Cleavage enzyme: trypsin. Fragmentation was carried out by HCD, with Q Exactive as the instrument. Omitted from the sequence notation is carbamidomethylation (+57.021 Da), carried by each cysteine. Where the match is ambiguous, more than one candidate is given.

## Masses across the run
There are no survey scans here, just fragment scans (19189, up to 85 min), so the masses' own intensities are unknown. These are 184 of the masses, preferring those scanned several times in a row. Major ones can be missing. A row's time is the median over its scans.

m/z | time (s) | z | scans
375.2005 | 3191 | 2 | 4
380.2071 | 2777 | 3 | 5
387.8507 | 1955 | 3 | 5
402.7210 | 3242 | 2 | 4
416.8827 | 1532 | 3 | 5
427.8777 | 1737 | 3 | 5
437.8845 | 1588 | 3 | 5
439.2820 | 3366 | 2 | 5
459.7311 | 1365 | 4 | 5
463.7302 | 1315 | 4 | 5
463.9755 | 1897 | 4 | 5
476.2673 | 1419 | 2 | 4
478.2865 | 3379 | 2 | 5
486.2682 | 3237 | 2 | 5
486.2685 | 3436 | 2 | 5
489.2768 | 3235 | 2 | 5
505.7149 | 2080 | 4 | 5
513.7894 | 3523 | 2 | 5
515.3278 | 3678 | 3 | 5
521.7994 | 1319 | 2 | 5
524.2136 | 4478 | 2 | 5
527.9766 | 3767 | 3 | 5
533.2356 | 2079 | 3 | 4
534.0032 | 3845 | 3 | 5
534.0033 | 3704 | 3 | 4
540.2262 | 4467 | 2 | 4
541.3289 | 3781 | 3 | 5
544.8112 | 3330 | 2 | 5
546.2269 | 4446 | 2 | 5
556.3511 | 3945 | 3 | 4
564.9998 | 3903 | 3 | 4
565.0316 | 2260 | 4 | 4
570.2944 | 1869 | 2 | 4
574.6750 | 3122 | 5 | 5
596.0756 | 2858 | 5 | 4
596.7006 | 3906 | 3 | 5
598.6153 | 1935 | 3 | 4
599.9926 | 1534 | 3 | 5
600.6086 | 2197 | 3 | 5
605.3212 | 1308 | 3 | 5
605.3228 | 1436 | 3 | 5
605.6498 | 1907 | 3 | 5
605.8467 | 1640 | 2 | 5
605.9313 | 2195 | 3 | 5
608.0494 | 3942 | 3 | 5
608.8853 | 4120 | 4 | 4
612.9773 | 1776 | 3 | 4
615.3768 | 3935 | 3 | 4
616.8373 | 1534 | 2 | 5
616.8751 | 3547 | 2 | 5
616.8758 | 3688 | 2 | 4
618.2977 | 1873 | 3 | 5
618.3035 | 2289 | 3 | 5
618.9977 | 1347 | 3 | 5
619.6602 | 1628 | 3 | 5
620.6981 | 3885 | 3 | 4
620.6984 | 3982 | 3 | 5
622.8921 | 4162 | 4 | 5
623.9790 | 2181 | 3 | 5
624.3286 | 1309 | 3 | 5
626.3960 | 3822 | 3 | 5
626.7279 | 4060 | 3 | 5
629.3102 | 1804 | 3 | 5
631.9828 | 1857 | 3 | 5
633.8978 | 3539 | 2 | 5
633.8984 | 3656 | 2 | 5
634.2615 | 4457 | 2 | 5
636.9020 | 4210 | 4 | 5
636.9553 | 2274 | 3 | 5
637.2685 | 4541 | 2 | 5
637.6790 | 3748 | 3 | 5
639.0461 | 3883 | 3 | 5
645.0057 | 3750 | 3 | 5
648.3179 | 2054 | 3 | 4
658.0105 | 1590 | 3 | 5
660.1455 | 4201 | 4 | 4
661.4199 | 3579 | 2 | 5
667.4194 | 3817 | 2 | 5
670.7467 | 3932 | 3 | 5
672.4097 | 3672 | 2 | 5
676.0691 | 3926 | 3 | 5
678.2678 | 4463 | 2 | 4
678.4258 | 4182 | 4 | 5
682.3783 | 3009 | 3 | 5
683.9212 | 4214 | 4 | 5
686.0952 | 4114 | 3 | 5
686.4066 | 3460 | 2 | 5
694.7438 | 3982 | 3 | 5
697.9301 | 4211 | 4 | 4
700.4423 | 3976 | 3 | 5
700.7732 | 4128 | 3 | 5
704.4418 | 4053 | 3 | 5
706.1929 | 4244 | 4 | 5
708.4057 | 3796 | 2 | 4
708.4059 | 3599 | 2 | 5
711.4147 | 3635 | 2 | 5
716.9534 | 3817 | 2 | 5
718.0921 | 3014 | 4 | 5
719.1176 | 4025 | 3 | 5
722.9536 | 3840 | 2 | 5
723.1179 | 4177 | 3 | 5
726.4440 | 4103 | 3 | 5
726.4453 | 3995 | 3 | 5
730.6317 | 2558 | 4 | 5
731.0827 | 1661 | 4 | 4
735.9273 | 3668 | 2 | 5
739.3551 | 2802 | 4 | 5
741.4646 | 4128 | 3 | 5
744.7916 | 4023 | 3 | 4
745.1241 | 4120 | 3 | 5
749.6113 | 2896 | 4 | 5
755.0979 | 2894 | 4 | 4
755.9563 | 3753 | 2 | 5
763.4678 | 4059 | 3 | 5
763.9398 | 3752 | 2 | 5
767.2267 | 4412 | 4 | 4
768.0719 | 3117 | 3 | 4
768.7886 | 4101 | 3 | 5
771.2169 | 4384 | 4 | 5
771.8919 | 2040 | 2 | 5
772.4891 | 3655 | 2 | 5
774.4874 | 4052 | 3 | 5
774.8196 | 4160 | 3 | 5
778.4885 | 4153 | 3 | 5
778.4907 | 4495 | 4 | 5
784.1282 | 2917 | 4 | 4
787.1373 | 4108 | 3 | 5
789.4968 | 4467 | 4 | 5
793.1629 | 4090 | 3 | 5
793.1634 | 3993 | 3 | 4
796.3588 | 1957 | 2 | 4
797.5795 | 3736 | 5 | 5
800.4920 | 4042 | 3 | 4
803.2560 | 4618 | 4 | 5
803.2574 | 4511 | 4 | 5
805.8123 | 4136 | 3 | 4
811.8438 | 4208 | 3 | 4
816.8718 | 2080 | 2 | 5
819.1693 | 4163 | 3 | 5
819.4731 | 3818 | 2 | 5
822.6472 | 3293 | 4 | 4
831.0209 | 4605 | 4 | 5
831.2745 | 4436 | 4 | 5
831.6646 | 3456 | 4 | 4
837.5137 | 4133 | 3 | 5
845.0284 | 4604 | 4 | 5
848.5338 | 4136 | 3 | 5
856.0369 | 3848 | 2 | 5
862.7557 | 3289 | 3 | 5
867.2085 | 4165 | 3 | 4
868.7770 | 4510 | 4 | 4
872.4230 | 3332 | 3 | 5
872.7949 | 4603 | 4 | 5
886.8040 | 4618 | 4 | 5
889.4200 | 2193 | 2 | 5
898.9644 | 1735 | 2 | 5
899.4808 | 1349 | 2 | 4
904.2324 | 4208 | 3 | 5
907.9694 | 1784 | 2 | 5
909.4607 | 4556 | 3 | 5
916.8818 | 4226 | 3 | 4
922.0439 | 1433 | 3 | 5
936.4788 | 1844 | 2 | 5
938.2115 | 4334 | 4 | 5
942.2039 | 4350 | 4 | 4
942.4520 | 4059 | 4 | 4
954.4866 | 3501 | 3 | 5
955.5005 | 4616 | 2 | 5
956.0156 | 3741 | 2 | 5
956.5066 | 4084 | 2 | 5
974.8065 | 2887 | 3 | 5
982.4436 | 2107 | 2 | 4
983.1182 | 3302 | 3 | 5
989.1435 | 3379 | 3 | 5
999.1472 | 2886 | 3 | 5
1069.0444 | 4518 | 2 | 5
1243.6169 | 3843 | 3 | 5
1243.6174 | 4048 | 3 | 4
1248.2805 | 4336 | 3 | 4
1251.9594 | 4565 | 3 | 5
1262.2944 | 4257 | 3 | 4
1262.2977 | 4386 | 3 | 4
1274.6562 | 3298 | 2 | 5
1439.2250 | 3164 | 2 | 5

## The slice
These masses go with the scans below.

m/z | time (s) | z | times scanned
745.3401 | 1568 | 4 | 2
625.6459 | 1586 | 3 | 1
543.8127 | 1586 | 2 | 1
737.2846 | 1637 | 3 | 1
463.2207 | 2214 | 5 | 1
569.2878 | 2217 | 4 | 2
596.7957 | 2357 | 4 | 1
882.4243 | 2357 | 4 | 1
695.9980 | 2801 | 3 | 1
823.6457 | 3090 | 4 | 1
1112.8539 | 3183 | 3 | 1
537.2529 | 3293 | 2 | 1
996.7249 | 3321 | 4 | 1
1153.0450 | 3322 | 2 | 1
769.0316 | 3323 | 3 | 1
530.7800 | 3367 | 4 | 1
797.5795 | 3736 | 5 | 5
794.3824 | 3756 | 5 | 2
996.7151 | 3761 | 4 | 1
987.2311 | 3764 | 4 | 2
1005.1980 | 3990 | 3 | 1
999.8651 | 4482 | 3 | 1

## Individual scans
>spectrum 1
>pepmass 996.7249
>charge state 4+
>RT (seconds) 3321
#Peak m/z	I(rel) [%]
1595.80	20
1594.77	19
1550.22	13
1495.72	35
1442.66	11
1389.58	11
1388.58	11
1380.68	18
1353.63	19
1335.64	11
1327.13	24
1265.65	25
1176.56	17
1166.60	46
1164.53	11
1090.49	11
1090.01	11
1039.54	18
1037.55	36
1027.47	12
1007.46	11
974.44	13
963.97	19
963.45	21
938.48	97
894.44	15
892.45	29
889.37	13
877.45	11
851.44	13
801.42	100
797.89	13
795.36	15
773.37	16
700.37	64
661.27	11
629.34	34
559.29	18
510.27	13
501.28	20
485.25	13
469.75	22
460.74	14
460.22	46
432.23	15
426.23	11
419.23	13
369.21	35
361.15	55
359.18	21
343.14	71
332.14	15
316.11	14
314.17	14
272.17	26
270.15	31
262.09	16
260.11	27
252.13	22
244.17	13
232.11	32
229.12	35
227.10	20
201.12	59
Peptide call: unidentified

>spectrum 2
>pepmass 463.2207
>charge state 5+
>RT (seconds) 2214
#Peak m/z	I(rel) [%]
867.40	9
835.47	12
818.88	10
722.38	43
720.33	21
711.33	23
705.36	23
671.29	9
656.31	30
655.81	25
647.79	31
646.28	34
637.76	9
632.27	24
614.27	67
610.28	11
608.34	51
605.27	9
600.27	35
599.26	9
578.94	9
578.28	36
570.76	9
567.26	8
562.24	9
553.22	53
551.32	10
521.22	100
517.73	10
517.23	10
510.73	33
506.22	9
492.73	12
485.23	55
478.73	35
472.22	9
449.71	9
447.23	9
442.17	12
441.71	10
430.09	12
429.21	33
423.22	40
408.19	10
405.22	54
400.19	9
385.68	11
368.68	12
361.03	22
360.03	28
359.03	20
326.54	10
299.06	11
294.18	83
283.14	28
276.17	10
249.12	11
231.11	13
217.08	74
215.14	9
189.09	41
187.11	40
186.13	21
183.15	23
Peptide call: SVSELPIM(ox)HQDWLNGKEFK + a calcium ion in place of two protons (+37.947 Da) (site open), probable, 85%
Interpreted peaks: 294.18: y2 | 423.22: y3 | 551.32: y4 | 608.34: y5 | 722.38: y6 | 835.47: y7 | 720.33: y11^2+ | 567.26: y13^3+ | 187.11: b2 | 646.28: b11^2+ | 276.17: y2-18 | 405.22: y3-18 | 705.36: y6-17 | 711.33: y11-18^2+ | 637.76: b11-17^2+ | 429.21: int. NGKE

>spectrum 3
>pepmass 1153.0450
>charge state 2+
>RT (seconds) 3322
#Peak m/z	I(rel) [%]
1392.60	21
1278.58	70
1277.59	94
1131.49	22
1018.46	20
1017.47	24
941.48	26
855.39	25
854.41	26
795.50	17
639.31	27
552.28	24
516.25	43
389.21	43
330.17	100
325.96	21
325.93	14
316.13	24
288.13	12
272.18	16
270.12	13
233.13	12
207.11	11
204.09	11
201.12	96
Peptide call: SLEWIGNIDPYYGGTSYNQK, secure, 99%
Interpreted peaks: 389.21: y3 | 552.28: y4 | 639.31: y5 | 854.41: y8 | 1017.47: y9 | 1277.59: y11 | 1392.60: y12 | 201.12: b2 | 330.17: b3 | 516.25: b4 | 288.13: int. EW-28 | 316.13: int. EW

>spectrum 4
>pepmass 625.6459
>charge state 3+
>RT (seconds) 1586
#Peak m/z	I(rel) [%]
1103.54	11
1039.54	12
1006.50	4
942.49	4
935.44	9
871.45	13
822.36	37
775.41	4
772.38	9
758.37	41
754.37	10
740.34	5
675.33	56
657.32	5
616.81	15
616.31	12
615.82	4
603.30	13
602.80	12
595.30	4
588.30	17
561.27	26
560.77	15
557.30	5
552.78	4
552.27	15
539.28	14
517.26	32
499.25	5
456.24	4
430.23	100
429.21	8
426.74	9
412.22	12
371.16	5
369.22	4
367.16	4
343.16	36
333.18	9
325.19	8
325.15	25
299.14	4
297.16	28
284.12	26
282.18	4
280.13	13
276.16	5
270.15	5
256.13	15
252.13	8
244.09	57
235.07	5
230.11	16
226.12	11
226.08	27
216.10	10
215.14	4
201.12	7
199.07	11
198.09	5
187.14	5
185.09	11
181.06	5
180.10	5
Peptide call: ENVLTQSPAIM(ox)SASPGEK, secure, 99%
Interpreted peaks: 276.16: y2 | 333.18: y3 | 430.23: y4 | 517.26: y5 | 588.30: y6 | 675.33: y7 | 822.36: y8 | 935.44: y9 | 1006.50: y10 | 1103.54: y11 | 552.27: y11^2+ | 244.09: b2 | 343.16: b3 | 456.24: b4 | 557.30: b5 | 772.38: b7 | 412.22: y4-18 | 499.25: y5-18 | 657.32: y7-18 | 871.45: y9-64 | 942.49: y10-64 | 1039.54: y11-64 | 758.37: y15-17^2+ | 226.08: b2-18 | 325.15: b3-18 | 539.28: b5-18 | 754.37: b7-18 | 216.10: a2 | 185.09: int. SP | 187.14: int. LT-28 | 215.14: int. LT | 230.11: int. TQ | 235.07: int. M(ox)S | 256.13: int. SPA | 282.18: int. PAI | 284.12: int. PGE | 371.16: int. SPGE | 429.21: int. PAIM(ox)

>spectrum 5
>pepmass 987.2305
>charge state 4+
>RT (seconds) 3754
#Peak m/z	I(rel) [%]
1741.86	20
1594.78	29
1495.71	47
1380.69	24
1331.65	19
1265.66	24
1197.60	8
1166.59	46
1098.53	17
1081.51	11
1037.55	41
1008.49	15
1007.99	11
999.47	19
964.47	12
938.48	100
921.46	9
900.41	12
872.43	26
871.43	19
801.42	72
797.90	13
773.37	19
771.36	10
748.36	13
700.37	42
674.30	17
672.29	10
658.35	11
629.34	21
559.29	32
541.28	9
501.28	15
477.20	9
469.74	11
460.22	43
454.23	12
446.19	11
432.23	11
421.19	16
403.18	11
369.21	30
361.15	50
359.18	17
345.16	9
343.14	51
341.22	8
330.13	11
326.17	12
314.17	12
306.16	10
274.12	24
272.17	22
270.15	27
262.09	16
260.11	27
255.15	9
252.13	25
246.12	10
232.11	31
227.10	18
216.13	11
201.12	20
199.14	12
Peptide call: VTCVVVDISKDDPEVQFSWFVDDVEVHTAQTQPR, secure, 99%
Interpreted peaks: 272.17: y2 | 501.28: y4 | 629.34: y5 | 700.37: y6 | 801.42: y7 | 938.48: y8 | 469.74: y8^2+ | 1037.55: y9 | 1166.59: y10 | 1265.66: y11 | 1380.69: y12 | 1495.71: y13 | 748.36: y13^2+ | 1594.78: y14 | 797.90: y14^2+ | 1741.86: y15 | 871.43: y15^2+ | 964.47: y16^2+ | 1007.99: y17^2+ | 1081.51: y18^2+ | 872.43: y22^3+ | 201.12: b2 | 361.15: b3 | 460.22: b4 | 559.29: b5 | 1331.65: b12 | 255.15: y2-17 | 921.46: y8-17 | 999.47: y17-17^2+ | 343.14: b3-18 | 541.28: b5-18 | 432.23: a4 | 199.14: int. VV | 216.13: int. SK | 227.10: int. PE | 232.11: int. CV-28 | 246.12: int. SW-28 | 260.11: int. CV | 262.09: int. TC | 274.12: int. SW | 314.17: int. VVD | 326.17: int. PEV | 330.13: int. VDD | 359.18: int. CVV | 403.18: int. FSW-18 | 421.19: int. FSW | 446.19: int. SKDD | 454.23: int. PEVQ | 477.20: int. FVDD | 1008.49: y17^2+ 13C

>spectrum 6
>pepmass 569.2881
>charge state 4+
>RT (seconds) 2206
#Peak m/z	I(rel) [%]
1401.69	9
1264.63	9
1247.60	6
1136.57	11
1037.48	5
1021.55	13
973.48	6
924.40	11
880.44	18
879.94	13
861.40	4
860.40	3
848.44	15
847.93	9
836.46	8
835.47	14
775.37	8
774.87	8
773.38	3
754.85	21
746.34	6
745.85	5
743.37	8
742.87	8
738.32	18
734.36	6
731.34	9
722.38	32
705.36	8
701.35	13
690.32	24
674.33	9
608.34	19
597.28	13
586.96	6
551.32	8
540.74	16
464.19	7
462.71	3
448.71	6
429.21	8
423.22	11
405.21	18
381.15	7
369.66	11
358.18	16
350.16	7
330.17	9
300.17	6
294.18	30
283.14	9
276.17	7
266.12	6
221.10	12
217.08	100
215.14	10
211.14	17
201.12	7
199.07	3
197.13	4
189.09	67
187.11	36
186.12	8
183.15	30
Relative to scan 2, the neutral mass is about 37.94 Da lighter. Shared peaks include scan 2's b2, y2, y3, y4, y5, y6 and y7. Shifted by that mass, divided by the ion's charge: that scan's y11^2+ to 701.35.
Peptide call: SVSELPIM(ox)HQDWLNGKEFK, secure, 99%
Interpreted peaks: 294.18: y2 | 423.22: y3 | 551.32: y4 | 608.34: y5 | 722.38: y6 | 835.47: y7 | 1021.55: y8 | 1136.57: y9 | 1264.63: y10 | 1401.69: y11 | 701.35: y11^2+ | 774.87: y12^2+ | 879.94: y14^2+ | 586.96: y14^3+ | 187.11: b2 | 276.17: y2-18 | 405.21: y3-18 | 705.36: y6-17 | 1247.60: y10-17 | 742.87: y12-64^2+ | 847.93: y14-64^2+ | 300.17: int. NGK | 330.17: int. SEL | 358.18: int. PIM(ox) | 381.15: int. HQD | 429.21: int. NGKE | 738.32: int. PIM(ox)HQD | 743.37: y12-64^2+ 13C | 775.37: y12^2+ 13C | 848.44: y14-64^2+ 13C

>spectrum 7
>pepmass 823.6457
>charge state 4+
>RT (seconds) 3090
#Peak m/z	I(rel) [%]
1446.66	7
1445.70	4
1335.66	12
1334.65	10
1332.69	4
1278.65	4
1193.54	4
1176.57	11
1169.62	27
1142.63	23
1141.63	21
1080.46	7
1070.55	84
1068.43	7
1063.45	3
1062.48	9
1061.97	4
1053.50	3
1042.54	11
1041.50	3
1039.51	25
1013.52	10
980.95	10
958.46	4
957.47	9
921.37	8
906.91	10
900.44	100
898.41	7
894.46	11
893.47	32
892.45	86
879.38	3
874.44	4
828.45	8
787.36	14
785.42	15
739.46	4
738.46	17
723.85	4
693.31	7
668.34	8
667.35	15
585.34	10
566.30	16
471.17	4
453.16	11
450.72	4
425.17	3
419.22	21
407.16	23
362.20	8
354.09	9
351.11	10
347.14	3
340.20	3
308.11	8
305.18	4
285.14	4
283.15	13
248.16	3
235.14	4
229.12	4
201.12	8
Peptide call: ISRMEAEDLGIYFCSQTTHVPWTFGGGTK with an M+3 precursor, probable, 90%
Interpreted peaks: 248.16: y2 | 305.18: y3 | 362.20: y4 | 419.22: y5 | 566.30: y6 | 667.35: y7 | 201.12: b2 | 340.20: b3-17

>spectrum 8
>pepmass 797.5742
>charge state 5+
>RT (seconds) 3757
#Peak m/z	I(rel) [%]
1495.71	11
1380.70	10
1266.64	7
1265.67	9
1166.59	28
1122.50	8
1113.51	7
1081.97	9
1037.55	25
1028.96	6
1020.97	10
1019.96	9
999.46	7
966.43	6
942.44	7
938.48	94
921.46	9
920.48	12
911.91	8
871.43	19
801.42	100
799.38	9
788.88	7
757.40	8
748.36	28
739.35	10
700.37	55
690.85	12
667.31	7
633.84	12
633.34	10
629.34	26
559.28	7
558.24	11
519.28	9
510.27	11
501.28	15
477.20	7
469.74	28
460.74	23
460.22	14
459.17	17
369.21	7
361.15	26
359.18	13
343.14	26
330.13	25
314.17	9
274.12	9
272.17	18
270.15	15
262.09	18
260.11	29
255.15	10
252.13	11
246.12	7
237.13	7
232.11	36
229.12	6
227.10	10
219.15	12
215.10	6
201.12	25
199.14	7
Against scan 5, this peptide measures about 37.94 Da heavier. Shared peaks include that scan's y8^2+, y9, y10, y11, y12, y13, y13^2+ and y15^2+.
Peptide call: VTCVVVDISKDDPEVQFSWFVDDVEVHTAQTQPR + a calcium ion in place of two protons (+37.947 Da) (site open), probable, 90%
Interpreted peaks: 272.17: y2 | 501.28: y4 | 629.34: y5 | 700.37: y6 | 801.42: y7 | 938.48: y8 | 469.74: y8^2+ | 1037.55: y9 | 519.28: y9^2+ | 1166.59: y10 | 1265.67: y11 | 633.34: y11^2+ | 1380.70: y12 | 690.85: y12^2+ | 1495.71: y13 | 748.36: y13^2+ | 871.43: y15^2+ | 201.12: b2 | 361.15: b3 | 460.22: b4 | 911.91: b16^2+ | 1028.96: b18^2+ | 255.15: y2-17 | 920.48: y8-18 | 921.46: y8-17 | 460.74: y8-18^2+ | 510.27: y9-18^2+ | 739.35: y13-18^2+ | 788.88: y14-18^2+ | 343.14: b3-18 | 1019.96: b18-18^2+ | 199.14: int. VV | 215.10: int. VD | 227.10: int. PE | 229.12: int. EV | 232.11: int. CV-28 | 237.13: int. VH | 246.12: int. SW-28 | 260.11: int. CV | 262.09: int. TC | 274.12: int. SW | 330.13: int. VDD | 359.18: int. CVV | 459.17: int. DDVE | 477.20: int. FVDD | 633.84: y11^2+ 13C

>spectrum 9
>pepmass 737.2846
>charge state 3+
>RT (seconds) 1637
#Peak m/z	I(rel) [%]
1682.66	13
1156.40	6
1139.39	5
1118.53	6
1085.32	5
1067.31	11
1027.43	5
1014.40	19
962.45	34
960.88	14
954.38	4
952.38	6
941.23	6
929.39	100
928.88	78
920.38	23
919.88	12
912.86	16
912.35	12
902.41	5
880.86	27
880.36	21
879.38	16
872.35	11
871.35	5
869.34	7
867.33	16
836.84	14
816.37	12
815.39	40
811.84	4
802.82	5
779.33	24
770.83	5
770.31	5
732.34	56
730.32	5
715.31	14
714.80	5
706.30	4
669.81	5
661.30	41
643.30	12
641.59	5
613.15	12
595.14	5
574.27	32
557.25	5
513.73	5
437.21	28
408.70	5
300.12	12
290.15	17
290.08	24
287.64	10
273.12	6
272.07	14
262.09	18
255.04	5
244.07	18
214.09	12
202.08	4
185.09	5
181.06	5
Peptide call: ECPSDECGAGVFM(ox)ASHFDR plus a sodium ion in place of a proton (+21.982 Da), site not determined, probable, 90%
Interpreted peaks: 290.15: y2 | 437.21: y3 | 574.27: y4 | 287.64: y4^2+ | 661.30: y5 | 732.34: y6 | 879.38: y7 | 513.73: y8^2+ | 912.35: y16^2+ | 960.88: y17^2+ | 290.08: b2 | 1085.32: b10 | 273.12: y2-17 | 557.25: y4-17 | 643.30: y5-18 | 715.31: y6-17 | 962.45: y8-64 | 880.36: y16-64^2+ | 928.88: y17-64^2+ | 952.38: y17-17^2+ | 272.07: b2-18 | 1067.31: b10-18 | 262.09: a2 | 880.86: y16-64^2+ 13C | 912.86: y16^2+ 13C | 929.39: y17-64^2+ 13C

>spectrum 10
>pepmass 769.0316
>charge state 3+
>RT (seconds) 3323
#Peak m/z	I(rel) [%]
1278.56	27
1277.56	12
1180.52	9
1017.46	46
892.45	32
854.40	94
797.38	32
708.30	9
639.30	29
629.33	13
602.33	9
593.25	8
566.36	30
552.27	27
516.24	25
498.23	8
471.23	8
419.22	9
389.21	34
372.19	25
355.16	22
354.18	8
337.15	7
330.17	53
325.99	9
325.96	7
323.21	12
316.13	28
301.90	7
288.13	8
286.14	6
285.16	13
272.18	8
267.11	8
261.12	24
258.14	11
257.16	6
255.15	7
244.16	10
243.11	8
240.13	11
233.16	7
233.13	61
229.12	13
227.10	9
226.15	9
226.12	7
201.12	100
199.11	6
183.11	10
The same neutral mass as scan 3, in a different charge state and at about the same time. Recurring here: scan 3's b2, b3, b4, y3, y4, y5, y8 and y9.
Peptide call: SLEWIGNIDPYYGGTSYNQK, secure, 99%
Interpreted peaks: 389.21: y3 | 552.27: y4 | 639.30: y5 | 797.38: y7 | 854.40: y8 | 1017.46: y9 | 1180.52: y10 | 1277.56: y11 | 201.12: b2 | 330.17: b3 | 516.24: b4 | 629.33: b5 | 257.16: y2-18 | 258.14: y2-17 | 372.19: y3-17 | 183.11: b2-18 | 498.23: b4-18 | 229.12: int. ID | 233.13: int. PY-28 | 243.11: int. NQ | 261.12: int. PY | 285.16: int. IGN | 288.13: int. EW-28 | 316.13: int. EW

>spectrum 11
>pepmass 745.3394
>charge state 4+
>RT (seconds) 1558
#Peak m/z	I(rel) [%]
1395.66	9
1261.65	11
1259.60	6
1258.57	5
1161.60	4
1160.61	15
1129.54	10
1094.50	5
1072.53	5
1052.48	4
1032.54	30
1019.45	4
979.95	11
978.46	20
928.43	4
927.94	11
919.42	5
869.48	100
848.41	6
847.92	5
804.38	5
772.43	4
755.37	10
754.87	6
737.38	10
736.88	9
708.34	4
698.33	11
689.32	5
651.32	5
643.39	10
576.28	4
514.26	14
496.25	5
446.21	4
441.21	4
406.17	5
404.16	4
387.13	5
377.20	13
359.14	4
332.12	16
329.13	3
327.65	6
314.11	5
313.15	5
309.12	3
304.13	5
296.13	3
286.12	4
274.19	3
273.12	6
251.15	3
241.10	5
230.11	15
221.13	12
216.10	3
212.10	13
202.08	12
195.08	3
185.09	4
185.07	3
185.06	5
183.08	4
Peptide call: no peptide assigned
Several fragments fit a peptide of similar m/z: QTTQYPEANALVR (2+, m/z 745.89): 230.11: b2 | 274.19: y2 | 643.39: y6 | 772.43: y7 | 869.48: y8 | 1032.54: y9 | 1160.61: y10 | 1261.65: y11

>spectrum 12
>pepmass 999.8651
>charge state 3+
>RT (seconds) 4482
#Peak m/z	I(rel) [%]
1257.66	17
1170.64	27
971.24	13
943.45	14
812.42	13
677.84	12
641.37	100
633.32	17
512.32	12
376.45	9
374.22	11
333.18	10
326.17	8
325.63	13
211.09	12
Peptide call: KTDPDIAAMIGTSAALAISGIPFDGPIGAAR, uncertain, 60%
Interpreted peaks: 374.22: y4 | 641.37: y7 | 1170.64: y12 | 1257.66: y13 | 812.42: b8 | 943.45: b9 | 677.84: b14-18^2+ | 326.17: int. PDI

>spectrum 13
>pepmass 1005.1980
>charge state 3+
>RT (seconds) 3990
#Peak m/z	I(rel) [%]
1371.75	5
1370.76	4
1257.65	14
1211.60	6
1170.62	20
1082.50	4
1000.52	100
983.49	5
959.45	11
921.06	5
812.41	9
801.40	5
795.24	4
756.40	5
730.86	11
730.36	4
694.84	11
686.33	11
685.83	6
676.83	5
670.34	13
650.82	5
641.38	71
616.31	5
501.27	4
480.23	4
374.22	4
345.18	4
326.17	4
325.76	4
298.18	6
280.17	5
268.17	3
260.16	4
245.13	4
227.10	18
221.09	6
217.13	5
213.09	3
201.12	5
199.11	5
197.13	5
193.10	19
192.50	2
Peptide call: KTDPDIAAM(ox)IGTSAALAISGIPFDGPIGAAR, probable, 90%
Interpreted peaks: 374.22: y4 | 641.38: y7 | 756.40: y8 | 1000.52: y10 | 1170.62: y12 | 1257.65: y13 | 345.18: b3 | 670.34: b6 | 812.41: b8 | 959.45: b9 | 480.23: b9^2+ | 694.84: b14^2+ | 730.36: b15^2+ | 983.49: y10-17 | 685.83: b14-18^2+ | 686.33: b14-17^2+ | 201.12: int. IS | 213.09: int. DP | 217.13: int. PF-28 | 245.13: int. PF | 268.17: int. GIP | 326.17: int. PDI

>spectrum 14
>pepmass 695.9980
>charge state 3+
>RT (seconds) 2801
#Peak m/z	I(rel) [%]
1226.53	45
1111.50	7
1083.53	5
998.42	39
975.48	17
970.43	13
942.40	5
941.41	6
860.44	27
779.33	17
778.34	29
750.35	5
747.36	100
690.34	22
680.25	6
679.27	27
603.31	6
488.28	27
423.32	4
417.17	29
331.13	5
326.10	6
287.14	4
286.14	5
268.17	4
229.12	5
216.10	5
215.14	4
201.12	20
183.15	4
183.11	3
Peptide call: DDRYEVYGLDIGSDAIER, secure, 99%
Interpreted peaks: 488.28: y4 | 603.31: y5 | 690.34: y6 | 747.36: y7 | 860.44: y8 | 975.48: y9 | 679.27: b5 | 778.34: b6 | 941.41: b7 | 998.42: b8 | 1111.50: b9 | 1226.53: b10 | 287.14: y2-17 | 331.13: b5-18^2+ | 970.43: a8 | 201.12: int. EV-28 | 229.12: int. EV | 286.14: int. GLD

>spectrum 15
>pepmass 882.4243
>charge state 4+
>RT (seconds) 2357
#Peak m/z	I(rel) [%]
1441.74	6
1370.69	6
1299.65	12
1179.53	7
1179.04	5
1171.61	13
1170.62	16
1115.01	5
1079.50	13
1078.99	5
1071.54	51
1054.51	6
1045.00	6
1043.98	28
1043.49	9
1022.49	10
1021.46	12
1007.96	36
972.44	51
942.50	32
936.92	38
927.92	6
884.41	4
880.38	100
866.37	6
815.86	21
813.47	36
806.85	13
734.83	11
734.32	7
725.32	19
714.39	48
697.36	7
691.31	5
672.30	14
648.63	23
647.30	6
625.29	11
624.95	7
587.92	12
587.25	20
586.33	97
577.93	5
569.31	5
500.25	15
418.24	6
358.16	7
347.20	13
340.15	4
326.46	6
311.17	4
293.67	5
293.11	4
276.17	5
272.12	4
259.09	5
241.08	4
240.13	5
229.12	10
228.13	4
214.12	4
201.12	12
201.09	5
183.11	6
Peptide call: LRDDSPEAHSGQSSYEIAAAAAEVEEVQPAAATR, secure, 99%
Interpreted peaks: 276.17: y2 | 347.20: y3 | 418.24: y4 | 586.33: y6 | 293.67: y6^2+ | 714.39: y7 | 813.47: y8 | 942.50: y9 | 1071.54: y10 | 1170.62: y11 | 1299.65: y12 | 1370.69: y13 | 1441.74: y14 | 500.25: b4 | 884.41: b8 | 1021.46: b9 | 647.30: b12^2+ | 734.32: b14^2+ | 815.86: b15^2+ | 880.38: b16^2+ | 587.25: b16^3+ | 936.92: b17^2+ | 624.95: b17^3+ | 972.44: b18^2+ | 648.63: b18^3+ | 1007.96: b19^2+ | 672.30: b19^3+ | 1043.49: b20^2+ | 1078.99: b21^2+ | 1179.04: b23^2+ | 569.31: y6-17 | 697.36: y7-17 | 1054.51: y10-17 | 725.32: b14-18^2+ | 806.85: b15-18^2+ | 927.92: b17-18^2+ | 201.09: int. EA | 201.12: int. EV-28 | 214.12: int. AAA | 228.13: int. VQ | 229.12: int. EV | 240.13: int. PAA | 241.08: int. EE-18 | 259.09: int. EE | 272.12: int. AAE | 293.11: int. YE | 340.15: int. EVE-18 | 358.16: int. EVE | 625.29: b17^3+ 13C | 734.83: b14^2+ 13C | 1079.50: b21^2+ 13C

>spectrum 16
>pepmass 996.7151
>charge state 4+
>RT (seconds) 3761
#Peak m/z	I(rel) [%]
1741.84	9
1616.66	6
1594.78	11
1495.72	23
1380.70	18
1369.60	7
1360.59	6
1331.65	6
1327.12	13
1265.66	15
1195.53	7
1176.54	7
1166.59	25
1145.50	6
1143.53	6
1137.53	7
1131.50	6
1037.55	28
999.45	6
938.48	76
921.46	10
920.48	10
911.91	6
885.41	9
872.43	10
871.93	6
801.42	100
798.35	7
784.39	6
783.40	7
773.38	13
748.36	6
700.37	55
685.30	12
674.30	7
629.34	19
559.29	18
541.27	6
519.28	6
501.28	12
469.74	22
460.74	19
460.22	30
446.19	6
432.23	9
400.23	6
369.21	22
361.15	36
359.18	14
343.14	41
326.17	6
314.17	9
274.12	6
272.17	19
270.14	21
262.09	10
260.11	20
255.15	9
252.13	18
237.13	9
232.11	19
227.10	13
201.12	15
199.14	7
Same neutral mass as scan 8, in a different charge state and at about the same time. A modification may sit on another residue here, which would move the fragments between the two sites. Shared peaks include that scan's y8^2+, y9, y9^2+, y10, y11, y12, y13 and y13^2+.
Peptide call: VTCVVVDISKDDPEVQFSWFVDDVEVHTAQTQPR plus a calcium ion in place of two protons (+37.947 Da), site not determined, probable, 90%
Interpreted peaks: 272.17: y2 | 400.23: y3 | 501.28: y4 | 629.34: y5 | 700.37: y6 | 801.42: y7 | 938.48: y8 | 469.74: y8^2+ | 1037.55: y9 | 519.28: y9^2+ | 1166.59: y10 | 1265.66: y11 | 1380.70: y12 | 1495.72: y13 | 748.36: y13^2+ | 1594.78: y14 | 1741.84: y15 | 1327.12: y22^2+ | 201.12: b2 | 361.15: b3 | 460.22: b4 | 559.29: b5 | 773.38: b7 | 1331.65: b12 | 798.35: b14^2+ | 911.91: b16^2+ | 1195.53: b20^2+ | 255.15: y2-17 | 783.40: y7-18 | 784.39: y7-17 | 920.48: y8-18 | 921.46: y8-17 | 460.74: y8-18^2+ | 343.14: b3-18 | 541.27: b5-18 | 432.23: a4 | 199.14: int. VV | 232.11: int. CV-28 | 237.13: int. VH | 260.11: int. CV | 262.09: int. TC | 274.12: int. SW | 314.17: int. VVD | 359.18: int. CVV | 446.19: int. SKDD

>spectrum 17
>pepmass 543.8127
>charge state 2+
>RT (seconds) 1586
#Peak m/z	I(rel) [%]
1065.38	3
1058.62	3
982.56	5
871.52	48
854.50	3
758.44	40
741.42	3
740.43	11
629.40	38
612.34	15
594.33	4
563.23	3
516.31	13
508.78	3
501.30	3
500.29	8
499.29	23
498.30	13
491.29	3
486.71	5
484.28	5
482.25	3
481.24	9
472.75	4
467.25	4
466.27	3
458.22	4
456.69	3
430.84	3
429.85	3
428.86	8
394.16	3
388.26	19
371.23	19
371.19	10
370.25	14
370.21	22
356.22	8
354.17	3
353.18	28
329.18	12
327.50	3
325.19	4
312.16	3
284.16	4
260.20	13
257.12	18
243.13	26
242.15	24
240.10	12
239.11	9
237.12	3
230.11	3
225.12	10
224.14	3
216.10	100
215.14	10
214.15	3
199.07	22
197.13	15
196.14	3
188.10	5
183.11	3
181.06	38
Peptide call: SQLELQQLK, secure, 99%
Interpreted peaks: 260.20: y2 | 388.26: y3 | 516.31: y4 | 629.40: y5 | 758.44: y6 | 871.52: y7 | 500.29: y8^2+ | 216.10: b2 | 329.18: b3 | 458.22: b4 | 370.25: y3-18 | 371.23: y3-17 | 498.30: y4-18 | 499.29: y4-17 | 740.43: y6-18 | 741.42: y6-17 | 854.50: y7-17 | 982.56: y8-17 | 491.29: y8-18^2+ | 199.07: b2-17 | 312.16: b3-17 | 188.10: a2 | 214.15: int. QL-28 | 215.14: int. LE-28 | 225.12: int. LE-18 | 242.15: int. QL | 243.13: int. LE | 257.12: int. QQ | 353.18: int. QLE-18 | 356.22: int. LEL | 370.21: int. LQQ | 371.19: int. QLE | 484.28: int. QLEL

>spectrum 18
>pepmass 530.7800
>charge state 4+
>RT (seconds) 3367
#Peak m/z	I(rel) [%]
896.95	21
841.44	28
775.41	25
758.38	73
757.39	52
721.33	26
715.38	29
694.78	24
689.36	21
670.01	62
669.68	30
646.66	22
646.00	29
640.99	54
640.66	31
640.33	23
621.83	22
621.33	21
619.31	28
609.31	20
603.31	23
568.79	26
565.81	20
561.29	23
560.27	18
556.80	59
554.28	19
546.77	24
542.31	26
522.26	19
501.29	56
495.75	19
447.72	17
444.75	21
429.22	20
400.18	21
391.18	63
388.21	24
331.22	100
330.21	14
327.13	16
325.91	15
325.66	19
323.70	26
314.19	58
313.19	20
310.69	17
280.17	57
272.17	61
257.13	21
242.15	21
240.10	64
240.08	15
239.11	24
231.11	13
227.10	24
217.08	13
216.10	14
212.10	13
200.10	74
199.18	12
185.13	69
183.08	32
Peptide call: LAQQSQALQELISELDRR with a sodium ion in place of a proton (+21.982 Da); the site is not settled, uncertain, 40%
Interpreted peaks: 331.22: y2 | 280.17: y4^2+ | 775.41: y6 | 388.21: y6^2+ | 444.75: y7^2+ | 501.29: y8^2+ | 603.31: y15^3+ | 646.00: y16^3+ | 669.68: y17^3+ | 185.13: b2 | 313.19: b3 | 314.19: y2-17 | 429.22: y3-17 | 542.31: y4-17 | 757.39: y6-18 | 758.38: y6-17 | 670.01: y17^3+ 13C

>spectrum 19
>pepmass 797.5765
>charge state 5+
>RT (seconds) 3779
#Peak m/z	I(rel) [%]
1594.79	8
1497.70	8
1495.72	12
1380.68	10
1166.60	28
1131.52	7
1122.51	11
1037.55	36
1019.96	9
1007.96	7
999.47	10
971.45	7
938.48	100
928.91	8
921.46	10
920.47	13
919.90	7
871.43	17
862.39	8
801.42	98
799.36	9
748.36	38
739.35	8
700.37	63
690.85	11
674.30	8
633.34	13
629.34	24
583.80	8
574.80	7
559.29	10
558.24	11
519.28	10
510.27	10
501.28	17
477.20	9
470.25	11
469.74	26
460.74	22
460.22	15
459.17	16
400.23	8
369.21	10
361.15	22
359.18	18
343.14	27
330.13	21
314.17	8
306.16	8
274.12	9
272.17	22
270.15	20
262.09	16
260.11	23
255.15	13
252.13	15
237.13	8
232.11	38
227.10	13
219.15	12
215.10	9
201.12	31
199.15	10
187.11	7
Same precursor as scan 8 and at about the same time. A modification may sit on another residue here, which would move the fragments between the two sites. Shared peaks include that scan's y9^2+, y10, y11^2+, y12, y12^2+, y13, y13^2+ and y15^2+.
Peptide call: VTCVVVDISKDDPEVQFSWFVDDVEVHTAQTQPR with a calcium ion in place of two protons (+37.947 Da); the site is not settled, probable, 90%
Interpreted peaks: 272.17: y2 | 400.23: y3 | 501.28: y4 | 629.34: y5 | 700.37: y6 | 801.42: y7 | 938.48: y8 | 469.74: y8^2+ | 1037.55: y9 | 519.28: y9^2+ | 1166.60: y10 | 583.80: y10^2+ | 633.34: y11^2+ | 1380.68: y12 | 690.85: y12^2+ | 1495.72: y13 | 748.36: y13^2+ | 1594.79: y14 | 871.43: y15^2+ | 201.12: b2 | 361.15: b3 | 460.22: b4 | 559.29: b5 | 255.15: y2-17 | 920.47: y8-18 | 921.46: y8-17 | 460.74: y8-18^2+ | 510.27: y9-18^2+ | 574.80: y10-18^2+ | 739.35: y13-18^2+ | 999.47: y17-17^2+ | 343.14: b3-18 | 1019.96: b18-18^2+ | 187.11: int. VD-28 | 199.15: int. VV | 215.10: int. VD | 227.10: int. PE | 232.11: int. CV-28 | 237.13: int. VH | 260.11: int. CV | 262.09: int. TC | 274.12: int. SW | 314.17: int. VVD | 330.13: int. VDD | 359.18: int. CVV | 459.17: int. DDVE | 477.20: int. FVDD

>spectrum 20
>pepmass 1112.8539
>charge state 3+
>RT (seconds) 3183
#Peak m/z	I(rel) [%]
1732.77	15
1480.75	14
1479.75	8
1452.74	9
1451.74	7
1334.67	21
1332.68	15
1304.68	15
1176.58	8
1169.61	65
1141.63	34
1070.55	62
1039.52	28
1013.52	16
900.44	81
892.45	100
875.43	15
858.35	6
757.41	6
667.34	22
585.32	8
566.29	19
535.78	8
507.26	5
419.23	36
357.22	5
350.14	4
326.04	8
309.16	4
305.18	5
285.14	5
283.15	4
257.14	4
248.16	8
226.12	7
Peptide call: ISRVEAEDAATYYCQQWSNNPWTFGGGTK, probable, 90%
Interpreted peaks: 248.16: y2 | 305.18: y3 | 419.23: y5 | 566.29: y6 | 667.34: y7 | 357.22: b3 | 585.32: b5 | 900.44: b8

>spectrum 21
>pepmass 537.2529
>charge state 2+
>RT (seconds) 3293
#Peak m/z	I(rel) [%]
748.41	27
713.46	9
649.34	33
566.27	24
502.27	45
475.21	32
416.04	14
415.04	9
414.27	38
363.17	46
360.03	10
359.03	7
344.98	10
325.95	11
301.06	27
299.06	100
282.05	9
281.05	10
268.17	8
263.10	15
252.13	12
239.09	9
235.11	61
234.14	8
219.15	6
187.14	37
Peptide call: unassigned

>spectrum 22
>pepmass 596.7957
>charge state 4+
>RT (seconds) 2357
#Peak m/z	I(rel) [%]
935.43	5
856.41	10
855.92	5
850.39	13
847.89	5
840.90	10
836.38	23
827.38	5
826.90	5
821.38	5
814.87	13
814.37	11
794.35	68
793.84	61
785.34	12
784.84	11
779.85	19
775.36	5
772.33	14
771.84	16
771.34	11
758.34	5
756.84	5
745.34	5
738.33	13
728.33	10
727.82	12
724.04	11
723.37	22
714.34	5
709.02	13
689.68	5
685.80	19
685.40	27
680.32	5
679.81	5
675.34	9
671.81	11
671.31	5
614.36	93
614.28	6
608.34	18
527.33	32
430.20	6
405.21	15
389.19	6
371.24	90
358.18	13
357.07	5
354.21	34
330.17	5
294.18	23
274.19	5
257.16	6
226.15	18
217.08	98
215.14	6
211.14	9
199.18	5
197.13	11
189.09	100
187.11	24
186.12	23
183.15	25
Peptide call: no reliable match

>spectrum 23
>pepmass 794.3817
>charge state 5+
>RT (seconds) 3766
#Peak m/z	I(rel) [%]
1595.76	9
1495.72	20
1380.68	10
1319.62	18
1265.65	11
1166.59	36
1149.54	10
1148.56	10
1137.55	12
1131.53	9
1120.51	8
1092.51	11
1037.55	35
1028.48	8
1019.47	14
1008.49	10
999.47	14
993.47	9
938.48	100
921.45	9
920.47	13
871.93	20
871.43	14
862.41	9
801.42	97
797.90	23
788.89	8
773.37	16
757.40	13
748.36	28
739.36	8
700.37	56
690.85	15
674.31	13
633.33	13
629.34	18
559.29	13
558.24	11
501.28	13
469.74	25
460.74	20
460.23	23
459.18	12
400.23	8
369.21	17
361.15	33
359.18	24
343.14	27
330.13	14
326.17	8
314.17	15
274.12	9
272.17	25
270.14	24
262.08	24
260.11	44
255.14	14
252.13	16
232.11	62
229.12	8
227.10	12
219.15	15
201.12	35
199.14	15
Compared with scan 5, the neutral mass is about 21.98 Da heavier. Recurring here: that scan's y8^2+, y9, y10, y12, y13, y13^2+, y14^2+ and y15^2+.
Peptide call: VTCVVVDISKDDPEVQFSWFVDDVEVHTAQTQPR and a sodium ion in place of a proton (+21.982 Da), position not fixed by the fragments, probable, 90%
Interpreted peaks: 272.17: y2 | 400.23: y3 | 501.28: y4 | 629.34: y5 | 700.37: y6 | 801.42: y7 | 938.48: y8 | 469.74: y8^2+ | 1037.55: y9 | 1166.59: y10 | 633.33: y11^2+ | 1380.68: y12 | 690.85: y12^2+ | 1495.72: y13 | 748.36: y13^2+ | 797.90: y14^2+ | 871.43: y15^2+ | 201.12: b2 | 361.15: b3 | 460.23: b4 | 559.29: b5 | 255.14: y2-17 | 920.47: y8-18 | 921.45: y8-17 | 460.74: y8-18^2+ | 739.36: y13-18^2+ | 788.89: y14-18^2+ | 999.47: y17-17^2+ | 343.14: b3-18 | 199.14: int. VV | 229.12: int. DI | 232.11: int. CV-28 | 260.11: int. CV | 262.08: int. TC | 274.12: int. SW | 314.17: int. VVD | 330.13: int. VDD | 359.18: int. CVV | 459.18: int. DDVE | 871.93: y15^2+ 13C

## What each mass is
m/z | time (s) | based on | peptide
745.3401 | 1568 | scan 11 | unlabelled
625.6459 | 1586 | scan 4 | ENVLTQSPAIM(ox)SASPGEK
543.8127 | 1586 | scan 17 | SQLELQQLK
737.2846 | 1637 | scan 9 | ECPSDECGAGVFM(ox)ASHFDR and a sodium ion in place of a proton (+21.982 Da), position not fixed by the fragments
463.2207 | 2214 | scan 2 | SVSELPIM(ox)HQDWLNGKEFK with a calcium ion in place of two protons (+37.947 Da); the site is not settled
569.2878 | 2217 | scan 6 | SVSELPIM(ox)HQDWLNGKEFK
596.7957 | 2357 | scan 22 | unlabelled
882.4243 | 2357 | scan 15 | LRDDSPEAHSGQSSYEIAAAAAEVEEVQPAAATR
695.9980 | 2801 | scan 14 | DDRYEVYGLDIGSDAIER
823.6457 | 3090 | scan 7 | ISRMEAEDLGIYFCSQTTHVPWTFGGGTK with an M+3 precursor
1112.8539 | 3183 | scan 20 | ISRVEAEDAATYYCQQWSNNPWTFGGGTK
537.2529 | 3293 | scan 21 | unlabelled
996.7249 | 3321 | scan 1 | unlabelled
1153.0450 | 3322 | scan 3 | SLEWIGNIDPYYGGTSYNQK
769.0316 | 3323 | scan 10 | SLEWIGNIDPYYGGTSYNQK
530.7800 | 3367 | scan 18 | LAQQSQALQELISELDRR with a sodium ion in place of a proton (+21.982 Da); the site is not settled (only a guess)
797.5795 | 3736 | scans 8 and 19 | VTCVVVDISKDDPEVQFSWFVDDVEVHTAQTQPR + a calcium ion in place of two protons (+37.947 Da) (site open)
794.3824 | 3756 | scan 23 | VTCVVVDISKDDPEVQFSWFVDDVEVHTAQTQPR with a sodium ion in place of a proton (+21.982 Da); the site is not settled
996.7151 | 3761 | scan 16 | VTCVVVDISKDDPEVQFSWFVDDVEVHTAQTQPR and a calcium ion in place of two protons (+37.947 Da), position not fixed by the fragments
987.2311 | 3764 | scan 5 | VTCVVVDISKDDPEVQFSWFVDDVEVHTAQTQPR
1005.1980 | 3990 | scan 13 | KTDPDIAAM(ox)IGTSAALAISGIPFDGPIGAAR
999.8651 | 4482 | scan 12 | KTDPDIAAMIGTSAALAISGIPFDGPIGAAR (uncertain)